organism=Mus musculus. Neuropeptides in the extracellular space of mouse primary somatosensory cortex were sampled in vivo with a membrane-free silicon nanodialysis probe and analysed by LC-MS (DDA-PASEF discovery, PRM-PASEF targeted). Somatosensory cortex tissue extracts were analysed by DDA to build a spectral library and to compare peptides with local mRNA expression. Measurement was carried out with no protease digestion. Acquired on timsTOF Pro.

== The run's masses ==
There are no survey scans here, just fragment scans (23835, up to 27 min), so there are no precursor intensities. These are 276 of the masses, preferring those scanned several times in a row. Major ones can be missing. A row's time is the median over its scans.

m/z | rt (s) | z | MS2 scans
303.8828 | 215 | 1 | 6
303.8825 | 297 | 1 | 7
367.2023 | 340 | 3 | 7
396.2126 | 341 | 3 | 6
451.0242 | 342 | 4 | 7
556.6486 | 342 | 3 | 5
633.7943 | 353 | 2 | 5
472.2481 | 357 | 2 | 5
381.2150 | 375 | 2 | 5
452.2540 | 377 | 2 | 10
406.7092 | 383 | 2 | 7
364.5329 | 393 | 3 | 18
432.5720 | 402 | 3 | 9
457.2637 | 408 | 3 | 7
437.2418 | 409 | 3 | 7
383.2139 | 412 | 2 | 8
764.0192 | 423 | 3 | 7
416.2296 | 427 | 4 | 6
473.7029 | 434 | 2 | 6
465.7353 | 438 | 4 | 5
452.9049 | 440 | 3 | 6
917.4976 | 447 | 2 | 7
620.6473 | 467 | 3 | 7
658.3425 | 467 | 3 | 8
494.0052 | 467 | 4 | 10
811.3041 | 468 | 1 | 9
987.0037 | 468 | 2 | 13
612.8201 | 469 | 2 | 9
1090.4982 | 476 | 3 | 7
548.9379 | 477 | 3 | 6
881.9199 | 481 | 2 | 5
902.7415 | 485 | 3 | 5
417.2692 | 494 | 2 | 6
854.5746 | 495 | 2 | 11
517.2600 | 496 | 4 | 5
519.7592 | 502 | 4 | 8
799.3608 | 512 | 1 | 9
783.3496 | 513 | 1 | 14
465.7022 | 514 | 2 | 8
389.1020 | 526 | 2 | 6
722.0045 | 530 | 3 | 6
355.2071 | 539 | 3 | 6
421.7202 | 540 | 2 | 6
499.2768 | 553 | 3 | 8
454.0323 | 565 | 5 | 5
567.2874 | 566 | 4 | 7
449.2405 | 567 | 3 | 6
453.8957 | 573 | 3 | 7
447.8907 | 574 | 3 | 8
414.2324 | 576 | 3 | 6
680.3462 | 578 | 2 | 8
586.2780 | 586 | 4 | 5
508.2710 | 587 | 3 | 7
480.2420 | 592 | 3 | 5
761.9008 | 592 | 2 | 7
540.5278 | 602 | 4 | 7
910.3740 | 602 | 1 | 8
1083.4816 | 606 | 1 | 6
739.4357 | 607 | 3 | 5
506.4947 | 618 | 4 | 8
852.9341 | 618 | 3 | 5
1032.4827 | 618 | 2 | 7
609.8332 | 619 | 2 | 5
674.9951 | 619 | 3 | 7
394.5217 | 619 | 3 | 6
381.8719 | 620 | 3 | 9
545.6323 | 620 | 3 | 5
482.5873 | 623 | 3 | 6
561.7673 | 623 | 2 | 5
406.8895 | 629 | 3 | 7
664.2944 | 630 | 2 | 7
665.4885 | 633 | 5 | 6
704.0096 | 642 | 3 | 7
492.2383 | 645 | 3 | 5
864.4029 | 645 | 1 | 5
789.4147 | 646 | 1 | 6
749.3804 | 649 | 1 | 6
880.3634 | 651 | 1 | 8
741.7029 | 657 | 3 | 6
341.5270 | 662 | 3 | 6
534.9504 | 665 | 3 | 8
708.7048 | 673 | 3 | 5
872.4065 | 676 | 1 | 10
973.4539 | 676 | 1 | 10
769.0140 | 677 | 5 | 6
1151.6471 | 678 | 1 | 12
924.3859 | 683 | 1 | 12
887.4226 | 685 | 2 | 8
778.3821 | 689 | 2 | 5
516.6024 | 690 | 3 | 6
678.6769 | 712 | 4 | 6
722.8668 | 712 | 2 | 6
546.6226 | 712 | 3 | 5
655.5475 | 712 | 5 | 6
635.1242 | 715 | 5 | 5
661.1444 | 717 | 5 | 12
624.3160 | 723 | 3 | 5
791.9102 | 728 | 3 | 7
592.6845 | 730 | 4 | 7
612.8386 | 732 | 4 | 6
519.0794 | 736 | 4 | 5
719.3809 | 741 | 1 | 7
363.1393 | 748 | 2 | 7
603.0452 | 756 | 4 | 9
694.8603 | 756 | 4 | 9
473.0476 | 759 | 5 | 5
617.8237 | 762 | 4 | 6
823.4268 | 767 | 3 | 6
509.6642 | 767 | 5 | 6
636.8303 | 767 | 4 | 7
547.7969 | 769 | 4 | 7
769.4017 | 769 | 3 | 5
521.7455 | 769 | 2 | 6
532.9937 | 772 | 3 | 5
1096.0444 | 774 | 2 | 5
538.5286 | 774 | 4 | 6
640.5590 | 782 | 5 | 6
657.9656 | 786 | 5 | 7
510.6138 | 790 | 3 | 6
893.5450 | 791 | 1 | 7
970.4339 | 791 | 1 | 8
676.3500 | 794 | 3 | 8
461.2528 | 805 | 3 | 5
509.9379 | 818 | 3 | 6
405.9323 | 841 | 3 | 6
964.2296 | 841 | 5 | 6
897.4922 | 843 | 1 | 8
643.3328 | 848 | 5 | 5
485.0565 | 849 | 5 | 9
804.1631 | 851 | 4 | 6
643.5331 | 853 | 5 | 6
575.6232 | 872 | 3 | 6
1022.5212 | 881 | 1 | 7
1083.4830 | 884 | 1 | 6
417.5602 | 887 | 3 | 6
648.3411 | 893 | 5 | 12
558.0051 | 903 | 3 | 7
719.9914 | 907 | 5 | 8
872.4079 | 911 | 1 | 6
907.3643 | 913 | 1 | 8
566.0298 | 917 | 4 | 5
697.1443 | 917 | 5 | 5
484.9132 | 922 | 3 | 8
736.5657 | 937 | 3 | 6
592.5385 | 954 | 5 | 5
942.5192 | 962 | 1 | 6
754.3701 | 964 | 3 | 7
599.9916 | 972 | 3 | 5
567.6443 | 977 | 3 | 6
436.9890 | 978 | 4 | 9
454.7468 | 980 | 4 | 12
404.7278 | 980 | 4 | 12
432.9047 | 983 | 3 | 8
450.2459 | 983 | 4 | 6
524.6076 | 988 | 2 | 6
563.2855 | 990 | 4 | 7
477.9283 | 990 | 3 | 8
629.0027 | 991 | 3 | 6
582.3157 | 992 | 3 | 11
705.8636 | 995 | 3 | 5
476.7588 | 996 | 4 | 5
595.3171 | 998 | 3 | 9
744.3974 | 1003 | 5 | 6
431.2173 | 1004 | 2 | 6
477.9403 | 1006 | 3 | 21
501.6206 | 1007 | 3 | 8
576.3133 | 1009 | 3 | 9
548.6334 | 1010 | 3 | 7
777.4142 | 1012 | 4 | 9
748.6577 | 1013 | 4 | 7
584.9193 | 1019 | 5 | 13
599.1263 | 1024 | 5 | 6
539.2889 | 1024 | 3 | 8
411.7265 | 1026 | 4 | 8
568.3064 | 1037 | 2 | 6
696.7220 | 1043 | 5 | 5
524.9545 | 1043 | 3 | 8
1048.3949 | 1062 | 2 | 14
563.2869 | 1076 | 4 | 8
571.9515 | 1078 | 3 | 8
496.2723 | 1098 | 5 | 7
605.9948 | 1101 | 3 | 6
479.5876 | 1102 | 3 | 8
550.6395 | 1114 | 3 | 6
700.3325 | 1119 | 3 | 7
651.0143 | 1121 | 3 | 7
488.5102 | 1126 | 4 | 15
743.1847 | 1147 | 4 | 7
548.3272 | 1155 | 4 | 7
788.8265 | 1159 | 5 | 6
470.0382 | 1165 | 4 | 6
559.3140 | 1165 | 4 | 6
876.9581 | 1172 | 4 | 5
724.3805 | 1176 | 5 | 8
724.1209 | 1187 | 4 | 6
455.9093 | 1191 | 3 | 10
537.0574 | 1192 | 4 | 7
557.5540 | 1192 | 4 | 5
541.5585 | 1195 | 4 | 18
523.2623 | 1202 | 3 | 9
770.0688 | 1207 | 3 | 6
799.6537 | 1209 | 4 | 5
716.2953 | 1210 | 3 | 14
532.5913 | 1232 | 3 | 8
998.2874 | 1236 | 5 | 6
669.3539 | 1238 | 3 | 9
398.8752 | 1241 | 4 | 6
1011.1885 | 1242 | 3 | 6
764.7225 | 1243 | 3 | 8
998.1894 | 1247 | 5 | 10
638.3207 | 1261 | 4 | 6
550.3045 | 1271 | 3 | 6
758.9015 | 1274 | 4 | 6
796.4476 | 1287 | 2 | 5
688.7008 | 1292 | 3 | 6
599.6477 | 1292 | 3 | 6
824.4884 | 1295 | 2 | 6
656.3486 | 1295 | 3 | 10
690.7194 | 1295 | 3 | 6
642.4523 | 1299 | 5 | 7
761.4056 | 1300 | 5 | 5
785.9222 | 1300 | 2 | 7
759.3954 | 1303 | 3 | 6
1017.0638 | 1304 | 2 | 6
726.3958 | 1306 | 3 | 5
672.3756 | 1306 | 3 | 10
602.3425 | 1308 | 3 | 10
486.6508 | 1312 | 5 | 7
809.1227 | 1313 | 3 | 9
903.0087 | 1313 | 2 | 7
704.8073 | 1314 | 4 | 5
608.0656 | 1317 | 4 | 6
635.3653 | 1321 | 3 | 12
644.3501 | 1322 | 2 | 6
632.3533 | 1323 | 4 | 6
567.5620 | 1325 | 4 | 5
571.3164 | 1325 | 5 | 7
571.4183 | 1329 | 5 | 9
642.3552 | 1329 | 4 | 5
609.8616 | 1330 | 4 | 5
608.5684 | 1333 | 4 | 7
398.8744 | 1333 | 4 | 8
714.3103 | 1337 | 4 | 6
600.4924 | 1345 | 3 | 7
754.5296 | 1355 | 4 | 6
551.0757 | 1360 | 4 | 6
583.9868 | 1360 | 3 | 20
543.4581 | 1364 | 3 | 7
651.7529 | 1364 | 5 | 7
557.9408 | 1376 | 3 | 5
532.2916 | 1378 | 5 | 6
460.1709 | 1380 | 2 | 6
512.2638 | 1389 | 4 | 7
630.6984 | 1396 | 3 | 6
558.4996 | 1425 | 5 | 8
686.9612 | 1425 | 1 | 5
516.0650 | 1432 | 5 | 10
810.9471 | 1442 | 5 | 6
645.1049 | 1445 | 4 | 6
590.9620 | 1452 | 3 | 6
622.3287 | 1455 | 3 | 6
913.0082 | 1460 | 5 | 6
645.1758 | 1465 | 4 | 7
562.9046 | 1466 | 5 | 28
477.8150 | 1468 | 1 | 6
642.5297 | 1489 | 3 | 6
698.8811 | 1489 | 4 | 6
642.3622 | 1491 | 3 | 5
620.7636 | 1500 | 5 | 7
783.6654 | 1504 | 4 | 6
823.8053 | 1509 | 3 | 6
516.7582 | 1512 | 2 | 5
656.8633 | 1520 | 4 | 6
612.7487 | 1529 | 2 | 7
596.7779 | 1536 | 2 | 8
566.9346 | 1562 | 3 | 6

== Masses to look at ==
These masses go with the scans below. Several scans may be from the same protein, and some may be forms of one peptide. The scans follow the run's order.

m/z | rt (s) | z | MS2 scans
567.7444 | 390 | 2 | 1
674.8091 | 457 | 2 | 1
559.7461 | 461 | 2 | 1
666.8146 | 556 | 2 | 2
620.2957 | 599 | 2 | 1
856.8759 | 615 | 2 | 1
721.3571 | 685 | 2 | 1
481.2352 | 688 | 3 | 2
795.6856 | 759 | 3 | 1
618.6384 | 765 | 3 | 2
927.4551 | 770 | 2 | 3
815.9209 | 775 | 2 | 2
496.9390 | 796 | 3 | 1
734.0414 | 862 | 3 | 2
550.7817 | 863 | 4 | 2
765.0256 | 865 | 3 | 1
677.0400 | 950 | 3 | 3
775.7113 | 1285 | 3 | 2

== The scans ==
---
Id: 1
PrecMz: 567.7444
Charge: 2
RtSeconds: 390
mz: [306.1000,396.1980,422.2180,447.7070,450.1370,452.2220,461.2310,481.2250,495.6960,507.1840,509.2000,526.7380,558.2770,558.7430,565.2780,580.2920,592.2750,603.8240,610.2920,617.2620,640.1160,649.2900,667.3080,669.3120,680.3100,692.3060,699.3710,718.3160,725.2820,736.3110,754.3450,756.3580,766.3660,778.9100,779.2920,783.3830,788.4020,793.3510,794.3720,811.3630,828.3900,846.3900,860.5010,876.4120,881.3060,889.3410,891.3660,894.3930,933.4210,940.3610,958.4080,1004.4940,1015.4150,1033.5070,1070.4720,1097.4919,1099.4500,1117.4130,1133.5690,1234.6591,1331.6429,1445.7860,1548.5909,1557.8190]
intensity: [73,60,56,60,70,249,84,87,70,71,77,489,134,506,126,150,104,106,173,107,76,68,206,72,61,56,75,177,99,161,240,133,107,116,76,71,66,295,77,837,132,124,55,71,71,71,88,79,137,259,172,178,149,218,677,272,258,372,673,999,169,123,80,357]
Leading candidate: HSLGGGTGSGM[+15.9949]GT (99%)
Source protein: Tubulin beta-5 chain (Tubb5, P99024) (or a close relative)
Explained peaks: b5 = 452.22 | y6-H2O = 507.18 | parent-H2O^2 = 558.74 | b7-H2O = 592.28 | b7 = 610.29 | b8-H2O = 649.29 | b8 = 667.31 | b9 = 754.35 | y10-H2O = 779.29 | b10-H2O = 793.35 | b10 = 811.36 | y11-CH4SO = 846.39 | y12-CH4SO = 933.42 | b11 = 958.41 | b12 = 1015.42

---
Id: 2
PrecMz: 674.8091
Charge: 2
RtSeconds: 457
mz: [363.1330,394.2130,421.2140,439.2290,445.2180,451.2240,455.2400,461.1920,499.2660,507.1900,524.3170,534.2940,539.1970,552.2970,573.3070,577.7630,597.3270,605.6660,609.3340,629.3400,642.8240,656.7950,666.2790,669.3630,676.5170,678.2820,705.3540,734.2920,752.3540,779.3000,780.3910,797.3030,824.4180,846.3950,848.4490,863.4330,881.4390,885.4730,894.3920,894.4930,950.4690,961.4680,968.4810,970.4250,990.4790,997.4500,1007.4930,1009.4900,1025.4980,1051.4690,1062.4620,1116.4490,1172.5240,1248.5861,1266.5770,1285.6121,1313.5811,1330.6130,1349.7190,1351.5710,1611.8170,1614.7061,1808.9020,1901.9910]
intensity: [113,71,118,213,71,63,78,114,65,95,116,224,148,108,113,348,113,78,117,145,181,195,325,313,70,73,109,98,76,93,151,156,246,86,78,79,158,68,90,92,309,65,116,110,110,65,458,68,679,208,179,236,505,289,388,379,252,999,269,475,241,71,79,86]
Relative to scan 1, the neutral mass is about 214.13 Da heavier. Moved by the same mass: scan 1's b7 to 824.42 (b9 here), b8 to 881.44 (b10 here), b9 to 968.48 (b11 here), b10 to 1025.50 (b12 here), b11 to 1172.52 (b13 here).
Leading candidate: LTHSLGGGTGSGM[+15.9949]GT (99%)
Source protein: Tubulin beta-5 chain (Tubb5, P99024) (or a close relative)
Explained peaks: y4-H2O = 363.13 | b4-H2O = 421.21 | b4 = 439.23 | y6-H2O = 507.19 | b5-H2O = 534.29 | b13-H2O^2 = 577.76 | b6 = 609.33 | b8-H2O = 705.35 | y10-H2O = 779.30 | y10 = 797.30 | b9 = 824.42 | y11-CH4SO = 846.40 | b10-H2O = 863.43 | b10 = 881.44 | b11-H2O = 950.47 | b11 = 968.48 | b12-H2O = 1007.49 | b12 = 1025.50 | y13-H2O = 1116.45 | b13 = 1172.52

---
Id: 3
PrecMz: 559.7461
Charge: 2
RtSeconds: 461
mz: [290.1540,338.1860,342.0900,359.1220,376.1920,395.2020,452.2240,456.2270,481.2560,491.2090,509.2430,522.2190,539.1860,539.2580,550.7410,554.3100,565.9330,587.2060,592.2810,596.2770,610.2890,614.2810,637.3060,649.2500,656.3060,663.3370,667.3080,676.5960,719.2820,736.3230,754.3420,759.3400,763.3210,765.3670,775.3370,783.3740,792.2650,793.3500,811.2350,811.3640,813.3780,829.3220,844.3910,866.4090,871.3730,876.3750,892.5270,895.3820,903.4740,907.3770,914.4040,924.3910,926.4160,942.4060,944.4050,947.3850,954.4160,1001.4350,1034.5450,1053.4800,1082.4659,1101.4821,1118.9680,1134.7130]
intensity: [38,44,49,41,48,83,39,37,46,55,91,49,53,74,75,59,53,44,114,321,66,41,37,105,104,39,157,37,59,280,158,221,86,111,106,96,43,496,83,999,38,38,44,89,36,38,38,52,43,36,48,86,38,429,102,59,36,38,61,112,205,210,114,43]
Compared with scan 1, the neutral mass is about 16.00 Da lighter. Recurring here: scan 1's b5, b7, b8, b9 and b10. Shifted by that mass: scan 1's b11 to 942.41.
Leading candidate: HSLGGGTGSGMGT (99%)
Source protein: Tubulin beta-5 chain (Tubb5, P99024) (or a close relative)
Explained peaks: b3 = 338.19 | b4 = 395.20 | b5 = 452.22 | b12-H2O^2 = 491.21 | b6 = 509.24 | parent-H2O^2 = 550.74 | b7-H2O = 592.28 | b7 = 610.29 | y8-H2O = 649.25 | b8 = 667.31 | b9-H2O = 736.32 | b9 = 754.34 | a10 = 783.37 | b10-H2O = 793.35 | b10 = 811.36 | y11-H2O = 876.38 | a11 = 914.40 | b11-H2O = 924.39 | b11 = 942.41

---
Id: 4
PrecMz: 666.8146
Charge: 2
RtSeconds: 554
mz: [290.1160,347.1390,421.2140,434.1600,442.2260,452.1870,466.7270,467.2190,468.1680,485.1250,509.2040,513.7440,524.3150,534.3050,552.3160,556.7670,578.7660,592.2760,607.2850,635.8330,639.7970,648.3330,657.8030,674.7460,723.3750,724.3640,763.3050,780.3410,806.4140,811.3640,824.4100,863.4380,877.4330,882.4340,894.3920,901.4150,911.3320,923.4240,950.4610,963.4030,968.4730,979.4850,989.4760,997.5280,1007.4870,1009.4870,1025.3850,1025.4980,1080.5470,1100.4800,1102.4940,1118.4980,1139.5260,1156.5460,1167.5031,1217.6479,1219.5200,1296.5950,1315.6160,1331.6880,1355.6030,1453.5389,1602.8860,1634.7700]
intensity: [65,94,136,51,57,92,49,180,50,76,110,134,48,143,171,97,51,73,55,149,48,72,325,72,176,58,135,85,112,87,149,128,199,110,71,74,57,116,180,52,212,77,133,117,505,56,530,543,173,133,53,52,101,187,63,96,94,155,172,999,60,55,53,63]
Relative to scan 2, this peptide measures about 15.99 Da lighter. Recurring here: scan 2's b9, b11 and b12. Shifted by that mass: scan 2's b13 to 1156.55.
Leading candidate: LTHSLGGGTGSGMGT (99%)
Source protein: Tubulin beta-5 chain (Tubb5, P99024) (or a close relative)
Explained peaks: y3-H2O = 290.12 | y4-H2O = 347.14 | b4-H2O = 421.21 | y5 = 452.19 | y6 = 509.20 | a5 = 524.32 | b5-H2O = 534.31 | b5 = 552.32 | b13^2 = 578.77 | b14^2 = 607.29 | parent-H2O^2 = 657.80 | b8 = 723.38 | y10-H2O = 763.31 | b9-H2O = 806.41 | b9 = 824.41 | b10-H2O = 863.44 | y11 = 894.39 | b11-H2O = 950.46 | y12-H2O = 963.40 | b11 = 968.47 | b12-H2O = 1007.49 | b12 = 1025.50 | y13-H2O = 1100.48 | y13 = 1118.50 | b13 = 1156.55 | y14 = 1219.52

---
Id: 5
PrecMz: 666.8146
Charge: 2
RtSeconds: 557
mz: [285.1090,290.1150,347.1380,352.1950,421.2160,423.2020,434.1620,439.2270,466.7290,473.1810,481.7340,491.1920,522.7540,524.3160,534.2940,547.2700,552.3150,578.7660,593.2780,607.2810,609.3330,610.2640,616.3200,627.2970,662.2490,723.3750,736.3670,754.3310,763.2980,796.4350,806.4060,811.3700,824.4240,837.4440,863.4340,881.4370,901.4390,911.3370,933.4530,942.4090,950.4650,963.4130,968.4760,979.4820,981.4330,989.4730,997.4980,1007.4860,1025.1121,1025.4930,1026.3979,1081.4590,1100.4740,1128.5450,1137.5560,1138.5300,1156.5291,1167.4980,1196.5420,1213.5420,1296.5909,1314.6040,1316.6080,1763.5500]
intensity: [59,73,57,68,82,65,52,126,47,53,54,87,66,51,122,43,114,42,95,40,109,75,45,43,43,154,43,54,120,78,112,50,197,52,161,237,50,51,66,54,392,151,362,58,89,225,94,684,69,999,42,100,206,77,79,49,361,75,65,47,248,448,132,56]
The same precursor as scan 4 and at about the same time. Recurring here: scan 4's b5, b8, b9, b11, b12, b13, b13^2 and b14^2.
Leading candidate: LTHSLGGGTGSGMGT (99%)
Source protein: Tubulin beta-5 chain (Tubb5, P99024) (or a close relative)
Explained peaks: y3-H2O = 290.12 | y4-H2O = 347.14 | b3 = 352.20 | b4-H2O = 421.22 | y5-H2O = 434.16 | b4 = 439.23 | y6-H2O = 491.19 | a5 = 524.32 | b5-H2O = 534.29 | b5 = 552.32 | b13^2 = 578.77 | b14^2 = 607.28 | b6 = 609.33 | y14^2 = 610.26 | b8 = 723.38 | y10-H2O = 763.30 | b9-H2O = 806.41 | b9 = 824.42 | b10-H2O = 863.43 | b10 = 881.44 | b11-H2O = 950.47 | y12-H2O = 963.41 | b11 = 968.48 | y12 = 981.43 | a12 = 997.50 | b12-H2O = 1007.49 | b12 = 1025.49 | y13-H2O = 1100.47 | a13 = 1128.55 | b13-H2O = 1138.53 | b13 = 1156.53 | b14 = 1213.54

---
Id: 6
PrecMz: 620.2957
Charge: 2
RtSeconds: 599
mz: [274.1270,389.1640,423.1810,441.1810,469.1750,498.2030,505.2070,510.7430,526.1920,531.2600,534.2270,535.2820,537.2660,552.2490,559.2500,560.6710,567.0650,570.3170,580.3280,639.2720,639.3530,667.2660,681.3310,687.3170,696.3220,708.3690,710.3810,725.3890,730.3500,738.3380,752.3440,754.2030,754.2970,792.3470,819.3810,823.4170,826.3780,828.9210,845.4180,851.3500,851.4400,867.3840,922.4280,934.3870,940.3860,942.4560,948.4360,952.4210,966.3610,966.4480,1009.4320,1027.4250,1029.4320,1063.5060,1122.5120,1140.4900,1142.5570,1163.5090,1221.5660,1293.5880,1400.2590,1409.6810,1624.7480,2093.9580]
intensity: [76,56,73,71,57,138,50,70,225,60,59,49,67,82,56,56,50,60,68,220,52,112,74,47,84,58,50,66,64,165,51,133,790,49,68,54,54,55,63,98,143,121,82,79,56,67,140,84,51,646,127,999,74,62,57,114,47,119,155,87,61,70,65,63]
Leading candidate: VISDEHGIDPTG (99%)
Source protein: Tubulin beta-5 chain (Tubb5, P99024) (or a close relative)
Explained peaks: y4 = 389.16 | y10-H2O^2 = 505.21 | b6 = 681.33 | y7 = 696.32 | b7 = 738.34 | b8 = 851.44 | y9 = 940.39 | b9-H2O = 948.44 | b9 = 966.45 | y10-H2O = 1009.43 | y10 = 1027.43 | b10 = 1063.51 | y11-H2O = 1122.51

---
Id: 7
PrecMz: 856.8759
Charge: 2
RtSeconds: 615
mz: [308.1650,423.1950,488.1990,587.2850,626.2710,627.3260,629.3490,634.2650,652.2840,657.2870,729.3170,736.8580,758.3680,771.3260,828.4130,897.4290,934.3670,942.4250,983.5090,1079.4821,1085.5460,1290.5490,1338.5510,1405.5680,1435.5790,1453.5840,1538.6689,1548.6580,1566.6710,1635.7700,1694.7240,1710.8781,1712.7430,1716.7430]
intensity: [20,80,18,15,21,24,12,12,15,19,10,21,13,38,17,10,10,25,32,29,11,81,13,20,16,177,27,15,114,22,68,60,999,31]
Leading candidate: HGIDPTGTYHGDSDLQ (99%)
Source protein: Tubulin beta-5 chain (Tubb5, P99024) (or a close relative)
Explained peaks: b3 = 308.17 | b4 = 423.20 | b12^2 = 626.27 | y6 = 634.27 | y7 = 771.33 | b9 = 942.43 | b10 = 1079.48 | y12 = 1290.55 | b13 = 1338.55 | y13 = 1405.57 | b14-H2O = 1435.58 | b14 = 1453.58 | a15 = 1538.67 | b15-H2O = 1548.66 | b15 = 1566.67 | parent = 1712.74

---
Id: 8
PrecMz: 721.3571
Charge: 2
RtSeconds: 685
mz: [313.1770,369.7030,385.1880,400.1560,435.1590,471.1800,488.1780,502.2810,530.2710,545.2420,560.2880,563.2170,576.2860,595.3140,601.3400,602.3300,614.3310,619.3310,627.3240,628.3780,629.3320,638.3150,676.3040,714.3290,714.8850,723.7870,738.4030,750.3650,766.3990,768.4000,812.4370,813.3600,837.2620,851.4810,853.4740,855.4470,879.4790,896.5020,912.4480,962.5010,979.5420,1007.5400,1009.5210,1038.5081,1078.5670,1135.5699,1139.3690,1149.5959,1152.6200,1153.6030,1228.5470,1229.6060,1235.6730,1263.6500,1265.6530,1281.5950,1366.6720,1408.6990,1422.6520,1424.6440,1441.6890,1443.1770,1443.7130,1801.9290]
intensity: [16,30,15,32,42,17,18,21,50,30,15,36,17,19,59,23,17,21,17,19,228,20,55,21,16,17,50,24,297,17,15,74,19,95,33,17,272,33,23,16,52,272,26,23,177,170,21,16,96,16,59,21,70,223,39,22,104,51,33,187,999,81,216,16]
Leading candidate: MREIVHIQAGQCG (50%); else MREIVHLQAGQCG (50%)
The I/L forms fit the peaks equally well.
Source protein: Tubulin beta-5 chain (Tubb5, P99024) (or a close relative)
Explained peaks for the leading candidate: b3-NH3 = 400.16 | y5 = 435.16 | b4 = 530.27 | y6 = 563.22 | a5 = 601.34 | b5 = 629.33 | y7 = 676.30 | a6 = 738.40 | b6 = 766.40 | y8 = 813.36 | a7 = 851.48 | b7 = 879.48 | y9 = 912.45 | a8 = 979.54 | b8 = 1007.54 | b9 = 1078.57 | b11 = 1263.65 | b12 = 1366.67 | parent = 1441.69

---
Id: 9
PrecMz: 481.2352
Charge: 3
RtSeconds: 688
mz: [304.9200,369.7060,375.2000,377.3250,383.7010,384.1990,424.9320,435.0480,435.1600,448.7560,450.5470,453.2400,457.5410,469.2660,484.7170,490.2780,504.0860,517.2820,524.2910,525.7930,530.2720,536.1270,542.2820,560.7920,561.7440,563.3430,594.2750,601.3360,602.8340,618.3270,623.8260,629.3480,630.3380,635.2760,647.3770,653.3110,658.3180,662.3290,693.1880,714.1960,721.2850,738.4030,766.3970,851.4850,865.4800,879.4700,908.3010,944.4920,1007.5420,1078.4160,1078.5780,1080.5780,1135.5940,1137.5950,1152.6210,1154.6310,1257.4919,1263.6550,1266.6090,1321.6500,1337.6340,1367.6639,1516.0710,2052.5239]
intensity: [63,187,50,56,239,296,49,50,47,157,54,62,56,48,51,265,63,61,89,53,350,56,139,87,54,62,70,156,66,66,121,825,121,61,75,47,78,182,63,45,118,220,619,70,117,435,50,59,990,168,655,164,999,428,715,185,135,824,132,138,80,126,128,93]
Leading candidate: MREIVHIQAGQCG (50%); else MREIVHLQAGQCG (50%)
The I/L forms fit the peaks equally well.
Source protein: Tubulin beta-5 chain (Tubb5, P99024) (or a close relative)
Explained peaks for the leading candidate: b6^2 = 383.70 | y5 = 435.16 | b4 = 530.27 | b11-NH3^2 = 623.83 | b5 = 629.35 | a6 = 738.40 | b6 = 766.40 | a7 = 851.49 | b7 = 879.47 | b8 = 1007.54 | b9 = 1078.58 | b10 = 1135.59 | b11 = 1263.66

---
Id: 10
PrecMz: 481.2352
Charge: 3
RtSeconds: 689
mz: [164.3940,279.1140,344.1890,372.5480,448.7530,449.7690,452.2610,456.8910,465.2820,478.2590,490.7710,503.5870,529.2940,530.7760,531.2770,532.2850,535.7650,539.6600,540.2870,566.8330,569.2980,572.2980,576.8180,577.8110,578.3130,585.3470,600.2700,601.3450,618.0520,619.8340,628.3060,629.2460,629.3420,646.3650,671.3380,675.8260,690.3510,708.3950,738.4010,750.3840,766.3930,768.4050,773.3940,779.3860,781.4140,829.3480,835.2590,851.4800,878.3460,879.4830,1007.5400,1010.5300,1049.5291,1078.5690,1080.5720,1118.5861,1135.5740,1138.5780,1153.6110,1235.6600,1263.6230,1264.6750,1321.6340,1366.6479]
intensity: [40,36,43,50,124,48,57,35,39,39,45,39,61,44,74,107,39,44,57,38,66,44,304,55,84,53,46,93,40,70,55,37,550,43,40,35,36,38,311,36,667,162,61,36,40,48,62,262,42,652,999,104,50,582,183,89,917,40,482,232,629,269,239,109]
Leading candidate: MREIVHIQAGQCG (40%); else MREIVHLQAGQCG (40%)
The I/L forms fit the peaks equally well.
Source protein: Tubulin beta-5 chain (Tubb5, P99024) (or a close relative), if the peptide is right
Explained peaks for the leading candidate: b9-H2O^2 = 530.78 | b9-NH3^2 = 531.28 | a5 = 601.35 | b5 = 629.34 | a6 = 738.40 | b6 = 766.39 | a7 = 851.48 | b7 = 879.48 | b8 = 1007.54 | b9 = 1078.57 | b10-NH3 = 1118.59 | b10 = 1135.57 | b12 = 1366.65

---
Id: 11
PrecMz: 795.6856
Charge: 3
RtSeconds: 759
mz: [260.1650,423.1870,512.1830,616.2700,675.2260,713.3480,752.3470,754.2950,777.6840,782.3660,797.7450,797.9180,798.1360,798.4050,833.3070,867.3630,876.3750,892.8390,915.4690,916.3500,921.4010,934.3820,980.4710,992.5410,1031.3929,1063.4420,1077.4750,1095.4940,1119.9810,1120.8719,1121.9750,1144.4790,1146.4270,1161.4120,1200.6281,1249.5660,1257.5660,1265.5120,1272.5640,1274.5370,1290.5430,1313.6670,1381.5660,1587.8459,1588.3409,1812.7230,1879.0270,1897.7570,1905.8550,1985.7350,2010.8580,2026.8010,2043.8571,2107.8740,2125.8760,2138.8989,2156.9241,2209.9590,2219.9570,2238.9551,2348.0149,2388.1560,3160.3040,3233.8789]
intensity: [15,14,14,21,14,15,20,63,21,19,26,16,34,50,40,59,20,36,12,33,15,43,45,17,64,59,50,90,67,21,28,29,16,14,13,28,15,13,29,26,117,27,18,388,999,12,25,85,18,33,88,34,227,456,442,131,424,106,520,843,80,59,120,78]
Compared with scan 7, the neutral mass is about 672.30 Da heavier. Shared peaks include that scan's y12. Moved by the same mass: scan 7's b3 to 980.47 (b9 here), b4 to 1095.49 (b10 here), b13 to 2010.86 (b19 here), b14 to 2125.88 (b20 here), b15 to 2238.96 (b21 here).
Leading candidate: EVISDEHGIDPTGTYHGDSDLQ (90%)
Source protein: Tubulin beta-5 chain (Tubb5, P99024) (or a close relative)
Explained peaks: y2 = 260.17 | internal TGTY = 423.19 | y7-NH3 = 754.30 | b8 = 867.36 | b16^2 = 876.38 | y17^2 = 921.40 | y8 = 934.38 | b9 = 980.47 | b20^2 = 1063.44 | b10-H2O = 1077.48 | b10 = 1095.49 | b21^2 = 1119.98 | y12-H2O = 1272.56 | y12 = 1290.54 | b18-H2O = 1905.86 | b19 = 2010.86 | y19-NH3 = 2026.80 | y19 = 2043.86 | b20-H2O = 2107.87 | b20 = 2125.88 | y20-H2O = 2138.90 | y20 = 2156.92 | b21 = 2238.96

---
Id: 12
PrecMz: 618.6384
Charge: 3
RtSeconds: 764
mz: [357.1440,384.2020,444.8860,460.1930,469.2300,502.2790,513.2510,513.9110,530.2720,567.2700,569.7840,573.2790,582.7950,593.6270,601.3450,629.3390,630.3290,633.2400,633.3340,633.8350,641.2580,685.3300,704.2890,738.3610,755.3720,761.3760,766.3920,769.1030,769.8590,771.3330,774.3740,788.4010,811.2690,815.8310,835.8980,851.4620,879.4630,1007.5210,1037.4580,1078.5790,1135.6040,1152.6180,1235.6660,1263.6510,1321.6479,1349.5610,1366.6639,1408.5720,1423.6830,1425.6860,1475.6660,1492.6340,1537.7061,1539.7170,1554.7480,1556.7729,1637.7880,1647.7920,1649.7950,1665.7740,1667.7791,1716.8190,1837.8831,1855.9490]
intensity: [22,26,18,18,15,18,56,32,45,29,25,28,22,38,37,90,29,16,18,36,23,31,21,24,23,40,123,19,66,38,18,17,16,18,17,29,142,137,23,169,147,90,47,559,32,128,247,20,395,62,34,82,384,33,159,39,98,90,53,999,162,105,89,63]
Leading candidate: MREIVHIQAGQCGNQIG (50%); else MREIVHLQAGQCGNQIG (50%)
The I/L forms fit the peaks equally well.
Source protein: Tubulin beta-5 chain (Tubb5, P99024) (or a close relative)
Explained peaks for the leading candidate: a4 = 502.28 | b4-NH3 = 513.25 | b4 = 530.27 | a5 = 601.35 | b5 = 629.34 | b6 = 766.39 | b7 = 879.46 | b8 = 1007.52 | b9 = 1078.58 | b10 = 1135.60 | a11 = 1235.67 | b11 = 1263.65 | b12 = 1366.66 | b13 = 1423.68 | b14 = 1537.71 | a15 = 1637.79 | b15-H2O = 1647.79 | b15 = 1665.77

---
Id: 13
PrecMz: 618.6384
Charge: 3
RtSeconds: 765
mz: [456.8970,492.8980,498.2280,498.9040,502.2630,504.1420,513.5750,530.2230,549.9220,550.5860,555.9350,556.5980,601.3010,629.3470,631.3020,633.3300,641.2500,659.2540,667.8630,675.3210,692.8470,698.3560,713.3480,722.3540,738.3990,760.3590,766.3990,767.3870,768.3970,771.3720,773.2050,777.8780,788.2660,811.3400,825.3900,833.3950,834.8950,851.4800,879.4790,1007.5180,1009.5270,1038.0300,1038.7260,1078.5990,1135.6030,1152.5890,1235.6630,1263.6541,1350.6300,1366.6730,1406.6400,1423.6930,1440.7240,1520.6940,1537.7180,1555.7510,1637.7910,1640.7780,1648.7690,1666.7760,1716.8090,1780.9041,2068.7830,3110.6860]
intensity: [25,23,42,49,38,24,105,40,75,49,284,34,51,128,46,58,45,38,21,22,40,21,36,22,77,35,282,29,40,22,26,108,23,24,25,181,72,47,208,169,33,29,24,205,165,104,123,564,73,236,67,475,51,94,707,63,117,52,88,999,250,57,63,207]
Leading candidate: MREIVHIQAGQCGNQIG (50%); else MREIVHLQAGQCGNQIG (50%)
The I/L forms fit the peaks equally well.
Source protein: Tubulin beta-5 chain (Tubb5, P99024) (or a close relative)
Explained peaks for the leading candidate: b5 = 629.35 | b12-NH3^2 = 675.32 | b14-H2O^2 = 760.36 | b6 = 766.40 | b15^2 = 833.40 | b7 = 879.48 | b9 = 1078.60 | b10 = 1135.60 | a11 = 1235.66 | b11 = 1263.65 | b12 = 1366.67 | b13-NH3 = 1406.64 | b13 = 1423.69 | b14-NH3 = 1520.69 | b14 = 1537.72 | b15-NH3 = 1648.77

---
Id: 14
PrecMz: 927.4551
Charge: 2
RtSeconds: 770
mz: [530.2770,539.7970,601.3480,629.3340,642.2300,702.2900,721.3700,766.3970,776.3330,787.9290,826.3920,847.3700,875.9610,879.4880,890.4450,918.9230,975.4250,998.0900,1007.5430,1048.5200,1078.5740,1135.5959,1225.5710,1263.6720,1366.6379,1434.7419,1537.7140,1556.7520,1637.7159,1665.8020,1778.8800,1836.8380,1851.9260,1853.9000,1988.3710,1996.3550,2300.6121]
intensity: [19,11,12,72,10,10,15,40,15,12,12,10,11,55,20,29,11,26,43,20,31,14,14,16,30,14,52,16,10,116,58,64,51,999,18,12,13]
Leading candidate: MREIVHIQAGQCGNQIG (50%); else MREIVHLQAGQCGNQIG (50%)
The I/L forms fit the peaks equally well.
Source protein: Tubulin beta-5 chain (Tubb5, P99024) (or a close relative)
Explained peaks for the leading candidate: b4 = 530.28 | b9^2 = 539.80 | a5 = 601.35 | b5 = 629.33 | y7-NH3 = 702.29 | b6 = 766.40 | y8 = 776.33 | y9 = 847.37 | b7 = 879.49 | y10 = 975.43 | b8 = 1007.54 | b9 = 1078.57 | b10 = 1135.60 | y12 = 1225.57 | b11 = 1263.67 | b14 = 1537.71 | b15 = 1665.80 | b16 = 1778.88 | parent = 1853.90

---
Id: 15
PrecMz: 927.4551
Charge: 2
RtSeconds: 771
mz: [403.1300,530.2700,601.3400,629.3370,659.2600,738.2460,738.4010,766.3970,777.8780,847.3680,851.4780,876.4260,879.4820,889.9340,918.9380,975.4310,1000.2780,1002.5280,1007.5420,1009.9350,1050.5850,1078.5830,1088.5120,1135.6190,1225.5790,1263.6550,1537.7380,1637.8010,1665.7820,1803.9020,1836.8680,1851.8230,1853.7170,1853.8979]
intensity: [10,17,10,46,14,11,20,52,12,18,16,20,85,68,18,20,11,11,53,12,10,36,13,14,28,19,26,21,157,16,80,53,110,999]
Leading candidate: MREIVHIQAGQCGNQIG (50%); else MREIVHLQAGQCGNQIG (50%)
The I/L forms fit the peaks equally well.
Source protein: Tubulin beta-5 chain (Tubb5, P99024) (or a close relative)
Explained peaks for the leading candidate: b4 = 530.27 | b5 = 629.34 | a6 = 738.40 | b6 = 766.40 | y9 = 847.37 | b7 = 879.48 | b16^2 = 889.93 | parent-NH3^2 = 918.94 | y10 = 975.43 | b8 = 1007.54 | a9 = 1050.59 | b9 = 1078.58 | y11 = 1088.51 | b10 = 1135.62 | y12 = 1225.58 | b11 = 1263.66 | b14 = 1537.74 | a15 = 1637.80 | b15 = 1665.78 | parent = 1853.90

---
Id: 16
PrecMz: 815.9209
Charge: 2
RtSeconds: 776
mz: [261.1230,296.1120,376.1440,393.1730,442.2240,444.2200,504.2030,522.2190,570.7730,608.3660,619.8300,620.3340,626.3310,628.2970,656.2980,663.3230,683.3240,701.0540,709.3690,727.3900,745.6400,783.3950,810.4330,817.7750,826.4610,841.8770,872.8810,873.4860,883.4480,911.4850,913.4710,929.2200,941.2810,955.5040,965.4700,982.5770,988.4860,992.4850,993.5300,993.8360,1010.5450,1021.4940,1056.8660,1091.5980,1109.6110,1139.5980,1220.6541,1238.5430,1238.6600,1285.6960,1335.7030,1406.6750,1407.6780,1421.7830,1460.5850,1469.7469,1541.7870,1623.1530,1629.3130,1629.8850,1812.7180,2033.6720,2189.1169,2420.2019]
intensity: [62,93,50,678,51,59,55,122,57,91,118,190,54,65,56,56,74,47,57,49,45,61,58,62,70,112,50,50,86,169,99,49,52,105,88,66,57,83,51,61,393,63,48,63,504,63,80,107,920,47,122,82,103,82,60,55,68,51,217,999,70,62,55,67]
Leading candidate: VPSPKVSDTVVEPYN (99%)
Source protein: Tubulin beta-5 chain (Tubb5, P99024) (or a close relative)
Explained peaks: internal PY = 261.12 | y3-NH3 = 376.14 | y3 = 393.17 | y4-H2O = 504.20 | y4 = 522.22 | b6 = 608.37 | b12^2 = 619.83 | b8 = 810.43 | b9 = 911.49 | b10-NH3 = 993.53 | b10 = 1010.55 | b11-H2O = 1091.60 | b11 = 1109.61 | b12-H2O = 1220.65 | b12 = 1238.66 | b13 = 1335.70

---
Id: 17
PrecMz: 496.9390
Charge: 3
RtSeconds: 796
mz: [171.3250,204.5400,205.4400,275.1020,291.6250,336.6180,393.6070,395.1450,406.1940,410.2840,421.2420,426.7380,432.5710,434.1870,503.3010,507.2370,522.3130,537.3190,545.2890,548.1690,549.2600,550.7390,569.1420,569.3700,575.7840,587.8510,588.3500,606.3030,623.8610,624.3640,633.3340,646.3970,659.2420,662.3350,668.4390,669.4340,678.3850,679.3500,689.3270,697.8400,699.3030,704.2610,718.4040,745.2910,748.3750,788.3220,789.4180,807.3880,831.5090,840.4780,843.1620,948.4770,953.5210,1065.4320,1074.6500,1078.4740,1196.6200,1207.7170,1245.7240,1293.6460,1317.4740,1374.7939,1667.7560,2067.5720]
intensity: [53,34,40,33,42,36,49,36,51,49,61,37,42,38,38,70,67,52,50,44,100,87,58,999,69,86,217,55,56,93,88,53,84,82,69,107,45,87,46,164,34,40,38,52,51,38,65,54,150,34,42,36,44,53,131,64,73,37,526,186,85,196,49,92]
Leading candidate: NEATGGKYVPRAIL (99%)
Source protein: Tubulin beta-5 chain (Tubb5, P99024)
Explained peaks: y10^2 = 537.32 | y5 = 569.37 | y11^2 = 587.85 | y6 = 668.44 | b13^2 = 679.35 | y7 = 831.51 | y12 = 1245.72 | y13 = 1374.79

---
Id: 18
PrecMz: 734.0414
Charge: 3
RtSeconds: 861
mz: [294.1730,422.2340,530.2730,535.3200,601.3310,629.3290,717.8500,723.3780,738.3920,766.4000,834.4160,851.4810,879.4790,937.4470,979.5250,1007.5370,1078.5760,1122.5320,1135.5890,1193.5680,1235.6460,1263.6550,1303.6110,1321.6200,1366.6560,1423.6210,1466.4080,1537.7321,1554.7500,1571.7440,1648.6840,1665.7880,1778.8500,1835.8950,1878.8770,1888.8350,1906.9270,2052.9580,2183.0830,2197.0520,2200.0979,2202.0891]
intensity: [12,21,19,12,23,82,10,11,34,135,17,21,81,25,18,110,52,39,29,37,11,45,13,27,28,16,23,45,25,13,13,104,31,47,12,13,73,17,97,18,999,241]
Leading candidate: MREIVHIQAGQCGNQIGAKF (50%); else MREIVHLQAGQCGNQIGAKF (50%)
The I/L forms fit the peaks equally well.
Source protein: Tubulin beta-5 chain (Tubb5, P99024) (or a close relative)
Explained peaks for the leading candidate: y4 = 422.23 | b4 = 530.27 | y5 = 535.32 | b5 = 629.33 | y14^2 = 717.85 | b6 = 766.40 | a7 = 851.48 | b7 = 879.48 | y9 = 937.45 | b8 = 1007.54 | b9 = 1078.58 | y11 = 1122.53 | b10 = 1135.59 | y12 = 1193.57 | b11 = 1263.66 | y13 = 1321.62 | b12 = 1366.66 | b14 = 1537.73 | y15-NH3 = 1554.75 | y15 = 1571.74 | b15 = 1665.79 | b16 = 1778.85 | b17 = 1835.90 | b18 = 1906.93 | parent = 2200.10

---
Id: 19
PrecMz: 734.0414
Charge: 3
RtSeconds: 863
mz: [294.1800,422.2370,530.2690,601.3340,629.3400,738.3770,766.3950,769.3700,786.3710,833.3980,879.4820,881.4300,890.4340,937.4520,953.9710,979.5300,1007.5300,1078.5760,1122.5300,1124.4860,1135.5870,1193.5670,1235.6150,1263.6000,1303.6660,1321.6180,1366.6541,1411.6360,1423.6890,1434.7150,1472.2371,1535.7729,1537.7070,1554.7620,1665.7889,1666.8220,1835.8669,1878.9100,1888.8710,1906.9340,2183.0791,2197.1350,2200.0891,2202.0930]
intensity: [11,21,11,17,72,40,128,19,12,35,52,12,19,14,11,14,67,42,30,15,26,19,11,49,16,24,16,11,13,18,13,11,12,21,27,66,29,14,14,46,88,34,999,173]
Leading candidate: MREIVHIQAGQCGNQIGAKF (50%); else MREIVHLQAGQCGNQIGAKF (50%)
The I/L forms fit the peaks equally well.
Source protein: Tubulin beta-5 chain (Tubb5, P99024) (or a close relative)
Explained peaks for the leading candidate: y2 = 294.18 | y4 = 422.24 | b4 = 530.27 | b5 = 629.34 | b6 = 766.40 | b14^2 = 769.37 | y15^2 = 786.37 | b15^2 = 833.40 | b7 = 879.48 | b16-NH3^2 = 881.43 | y9 = 937.45 | b18^2 = 953.97 | b8 = 1007.53 | b9 = 1078.58 | y11 = 1122.53 | b10 = 1135.59 | y12 = 1193.57 | y13 = 1321.62 | b12 = 1366.65 | b13 = 1423.69 | y14 = 1434.72 | b14 = 1537.71 | y15-NH3 = 1554.76 | b15 = 1665.79 | b17 = 1835.87 | b18 = 1906.93 | parent = 2200.09

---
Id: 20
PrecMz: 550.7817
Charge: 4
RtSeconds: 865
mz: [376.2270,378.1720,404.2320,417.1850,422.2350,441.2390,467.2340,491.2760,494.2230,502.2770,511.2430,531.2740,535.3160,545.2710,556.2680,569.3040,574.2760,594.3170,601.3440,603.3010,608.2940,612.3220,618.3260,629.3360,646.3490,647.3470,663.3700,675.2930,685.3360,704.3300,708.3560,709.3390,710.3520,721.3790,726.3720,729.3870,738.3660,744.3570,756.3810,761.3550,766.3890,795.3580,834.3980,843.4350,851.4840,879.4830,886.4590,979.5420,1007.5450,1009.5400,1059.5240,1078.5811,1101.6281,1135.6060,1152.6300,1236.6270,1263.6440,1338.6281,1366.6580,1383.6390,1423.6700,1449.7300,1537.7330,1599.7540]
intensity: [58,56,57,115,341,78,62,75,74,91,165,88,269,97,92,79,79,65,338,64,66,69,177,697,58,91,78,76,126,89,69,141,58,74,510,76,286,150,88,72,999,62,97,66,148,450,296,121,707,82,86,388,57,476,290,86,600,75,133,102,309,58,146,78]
Leading candidate: MREIVHIQAGQCGNQIGAKF (50%); else MREIVHLQAGQCGNQIGAKF (50%)
The I/L forms fit the peaks equally well.
Source protein: Tubulin beta-5 chain (Tubb5, P99024) (or a close relative)
Explained peaks for the leading candidate: b3 = 417.19 | y4 = 422.24 | b9-NH3^2 = 531.27 | y5 = 535.32 | a5 = 601.34 | b5-NH3 = 612.32 | b5 = 629.34 | y6-NH3 = 646.35 | y6 = 663.37 | y14-NH3^2 = 709.34 | b6 = 766.39 | a7 = 851.48 | b7 = 879.48 | a8 = 979.54 | b8 = 1007.55 | b9 = 1078.58 | b10 = 1135.61 | b11 = 1263.64 | b12 = 1366.66 | b13 = 1423.67 | b14 = 1537.73

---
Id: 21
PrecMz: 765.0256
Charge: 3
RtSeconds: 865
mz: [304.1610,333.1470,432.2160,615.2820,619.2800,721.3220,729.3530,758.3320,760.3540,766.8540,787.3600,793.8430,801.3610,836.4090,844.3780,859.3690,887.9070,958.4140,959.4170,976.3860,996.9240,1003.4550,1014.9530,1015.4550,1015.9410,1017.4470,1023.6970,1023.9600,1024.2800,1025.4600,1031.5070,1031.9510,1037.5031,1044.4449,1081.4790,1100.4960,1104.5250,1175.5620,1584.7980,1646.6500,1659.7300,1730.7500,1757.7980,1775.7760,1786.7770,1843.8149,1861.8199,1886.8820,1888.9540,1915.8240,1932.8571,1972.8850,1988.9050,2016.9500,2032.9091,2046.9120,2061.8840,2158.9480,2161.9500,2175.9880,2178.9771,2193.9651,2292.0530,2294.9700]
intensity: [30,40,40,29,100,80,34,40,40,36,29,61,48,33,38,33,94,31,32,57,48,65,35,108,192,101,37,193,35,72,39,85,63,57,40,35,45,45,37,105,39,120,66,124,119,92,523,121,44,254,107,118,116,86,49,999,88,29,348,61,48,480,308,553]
Leading candidate: VFGQSGAGNNWAKGHYTEGAEL (90%)
Source protein: Tubulin beta-5 chain (Tubb5, P99024) (or a close relative)
Explained peaks: b3 = 304.16 | b4 = 432.22 | y6 = 619.28 | y17^2 = 887.91 | y9-H2O = 958.41 | y9-H2O isotope = 959.42 | y20-H2O^2 = 1014.95 | y20-NH3^2 = 1015.46 | y20^2 = 1023.96 | b21^2 = 1081.48 | b11-H2O = 1100.50 | y10 = 1104.53 | y11 = 1175.56 | b17-H2O = 1757.80 | y18-H2O = 1843.81 | y18 = 1861.82 | y19-NH3 = 1972.89 | b20 = 2032.91 | y20 = 2046.91 | b21 = 2161.95 | y21-H2O = 2175.99 | y21 = 2193.97

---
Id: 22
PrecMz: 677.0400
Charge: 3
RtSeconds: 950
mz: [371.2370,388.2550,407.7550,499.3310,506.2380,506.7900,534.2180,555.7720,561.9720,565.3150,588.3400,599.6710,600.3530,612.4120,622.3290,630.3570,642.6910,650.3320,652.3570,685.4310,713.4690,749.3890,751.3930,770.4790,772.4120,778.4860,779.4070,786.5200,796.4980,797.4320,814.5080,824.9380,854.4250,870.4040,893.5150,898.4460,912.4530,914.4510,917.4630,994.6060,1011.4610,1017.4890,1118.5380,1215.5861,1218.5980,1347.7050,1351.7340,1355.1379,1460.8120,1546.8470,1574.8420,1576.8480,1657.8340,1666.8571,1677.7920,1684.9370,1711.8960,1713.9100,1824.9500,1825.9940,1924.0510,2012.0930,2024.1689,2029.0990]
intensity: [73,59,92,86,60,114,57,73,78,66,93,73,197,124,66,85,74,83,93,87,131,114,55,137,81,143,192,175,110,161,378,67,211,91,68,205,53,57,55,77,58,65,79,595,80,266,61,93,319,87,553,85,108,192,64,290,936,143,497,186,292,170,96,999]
Leading candidate: RTLKLTTPTYGDLNHLVS (99%)
Source protein: Tubulin beta-5 chain (Tubb5, P99024) (or a close relative)
Explained peaks: b3 = 371.24 | b7^2 = 407.76 | b4 = 499.33 | internal PTYGD = 534.22 | b10^2 = 588.34 | b5 = 612.41 | b6 = 713.47 | y7-H2O = 779.41 | b7-H2O = 796.50 | b7 = 814.51 | y8 = 854.43 | b9-H2O = 994.61 | y9 = 1017.49 | y10 = 1118.54 | y11 = 1215.59 | b12 = 1347.71 | b13 = 1460.81 | a14 = 1546.85 | b14 = 1574.84 | b15 = 1711.90 | b17 = 1924.05 | parent = 2029.10

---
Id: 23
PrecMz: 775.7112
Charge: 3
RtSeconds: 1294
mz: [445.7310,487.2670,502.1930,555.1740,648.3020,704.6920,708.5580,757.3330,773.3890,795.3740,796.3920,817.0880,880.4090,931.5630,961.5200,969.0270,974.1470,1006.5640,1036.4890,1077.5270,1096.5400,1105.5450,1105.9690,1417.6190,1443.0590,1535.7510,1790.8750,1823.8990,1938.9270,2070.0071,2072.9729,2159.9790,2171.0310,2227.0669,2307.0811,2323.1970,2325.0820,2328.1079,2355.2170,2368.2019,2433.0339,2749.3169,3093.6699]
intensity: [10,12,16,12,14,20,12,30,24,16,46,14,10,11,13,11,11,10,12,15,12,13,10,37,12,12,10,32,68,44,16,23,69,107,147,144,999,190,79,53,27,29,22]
Leading candidate: PGTMDSVRSGPFGQIFRPDNF (45%); else PGTMDSVRSGPFGQLFRPDNF (45%)
The I/L forms fit the peaks equally well.
Source protein: Tubulin beta-5 chain (Tubb5, P99024) (or a close relative)
Explained peaks for the leading candidate: y7-H2O^2 = 445.73 | b5 = 502.19 | y5 = 648.30 | y6 = 795.37 | b14 = 1417.62 | y16 = 1823.90 | y17 = 1938.93 | y18 = 2070.01 | b20 = 2159.98 | y19 = 2171.03 | parent = 2325.08

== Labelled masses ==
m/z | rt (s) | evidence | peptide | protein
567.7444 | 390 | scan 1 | HSLGGGTGSGM[+15.9949]GT | Tubb5 (or a close relative)
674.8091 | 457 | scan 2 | LTHSLGGGTGSGM[+15.9949]GT | Tubb5 (or a close relative)
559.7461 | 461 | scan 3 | HSLGGGTGSGMGT | Tubb5 (or a close relative)
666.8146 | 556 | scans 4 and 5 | LTHSLGGGTGSGMGT | Tubb5 (or a close relative)
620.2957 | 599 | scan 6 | VISDEHGIDPTG | Tubb5 (or a close relative)
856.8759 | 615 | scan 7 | HGIDPTGTYHGDSDLQ | Tubb5 (or a close relative)
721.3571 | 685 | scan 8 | MREIVHIQAGQCG (I or L uncertain) | Tubb5 (or a close relative)
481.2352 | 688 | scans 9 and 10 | MREIVHIQAGQCG (I or L uncertain) | Tubb5 (or a close relative)
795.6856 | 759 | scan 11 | EVISDEHGIDPTGTYHGDSDLQ | Tubb5 (or a close relative)
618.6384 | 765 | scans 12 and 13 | MREIVHIQAGQCGNQIG (I or L uncertain) | Tubb5 (or a close relative)
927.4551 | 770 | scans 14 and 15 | MREIVHIQAGQCGNQIG (I or L uncertain) | Tubb5 (or a close relative)
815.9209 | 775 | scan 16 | VPSPKVSDTVVEPYN | Tubb5 (or a close relative)
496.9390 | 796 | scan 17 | NEATGGKYVPRAIL | Tubb5
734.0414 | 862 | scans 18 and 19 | MREIVHIQAGQCGNQIGAKF (I or L uncertain) | Tubb5 (or a close relative)
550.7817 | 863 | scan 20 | MREIVHIQAGQCGNQIGAKF (I or L uncertain) | Tubb5 (or a close relative)
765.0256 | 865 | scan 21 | VFGQSGAGNNWAKGHYTEGAEL | Tubb5 (or a close relative)
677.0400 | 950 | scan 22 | RTLKLTTPTYGDLNHLVS | Tubb5 (or a close relative)
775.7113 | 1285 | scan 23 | PGTMDSVRSGPFGQIFRPDNF (I or L uncertain) | Tubb5 (or a close relative)

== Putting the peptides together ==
- Scans 1, 2, 3, 4, 5, 6, 7, 8, 9, 11, 12, 13, 14, 15, 16, 17, 18, 19, 20, 21, 22 and 23: 13 peptides of Tubulin beta-5 chain (Tubb5, P99024). These scans cover residues 1-20, 22-43, 52-65, 70-112, 135-149, 170-184 and 213-230 of its 444 residues. 12 of the peptides could also come from a close relative. Scan 10 may belong here too.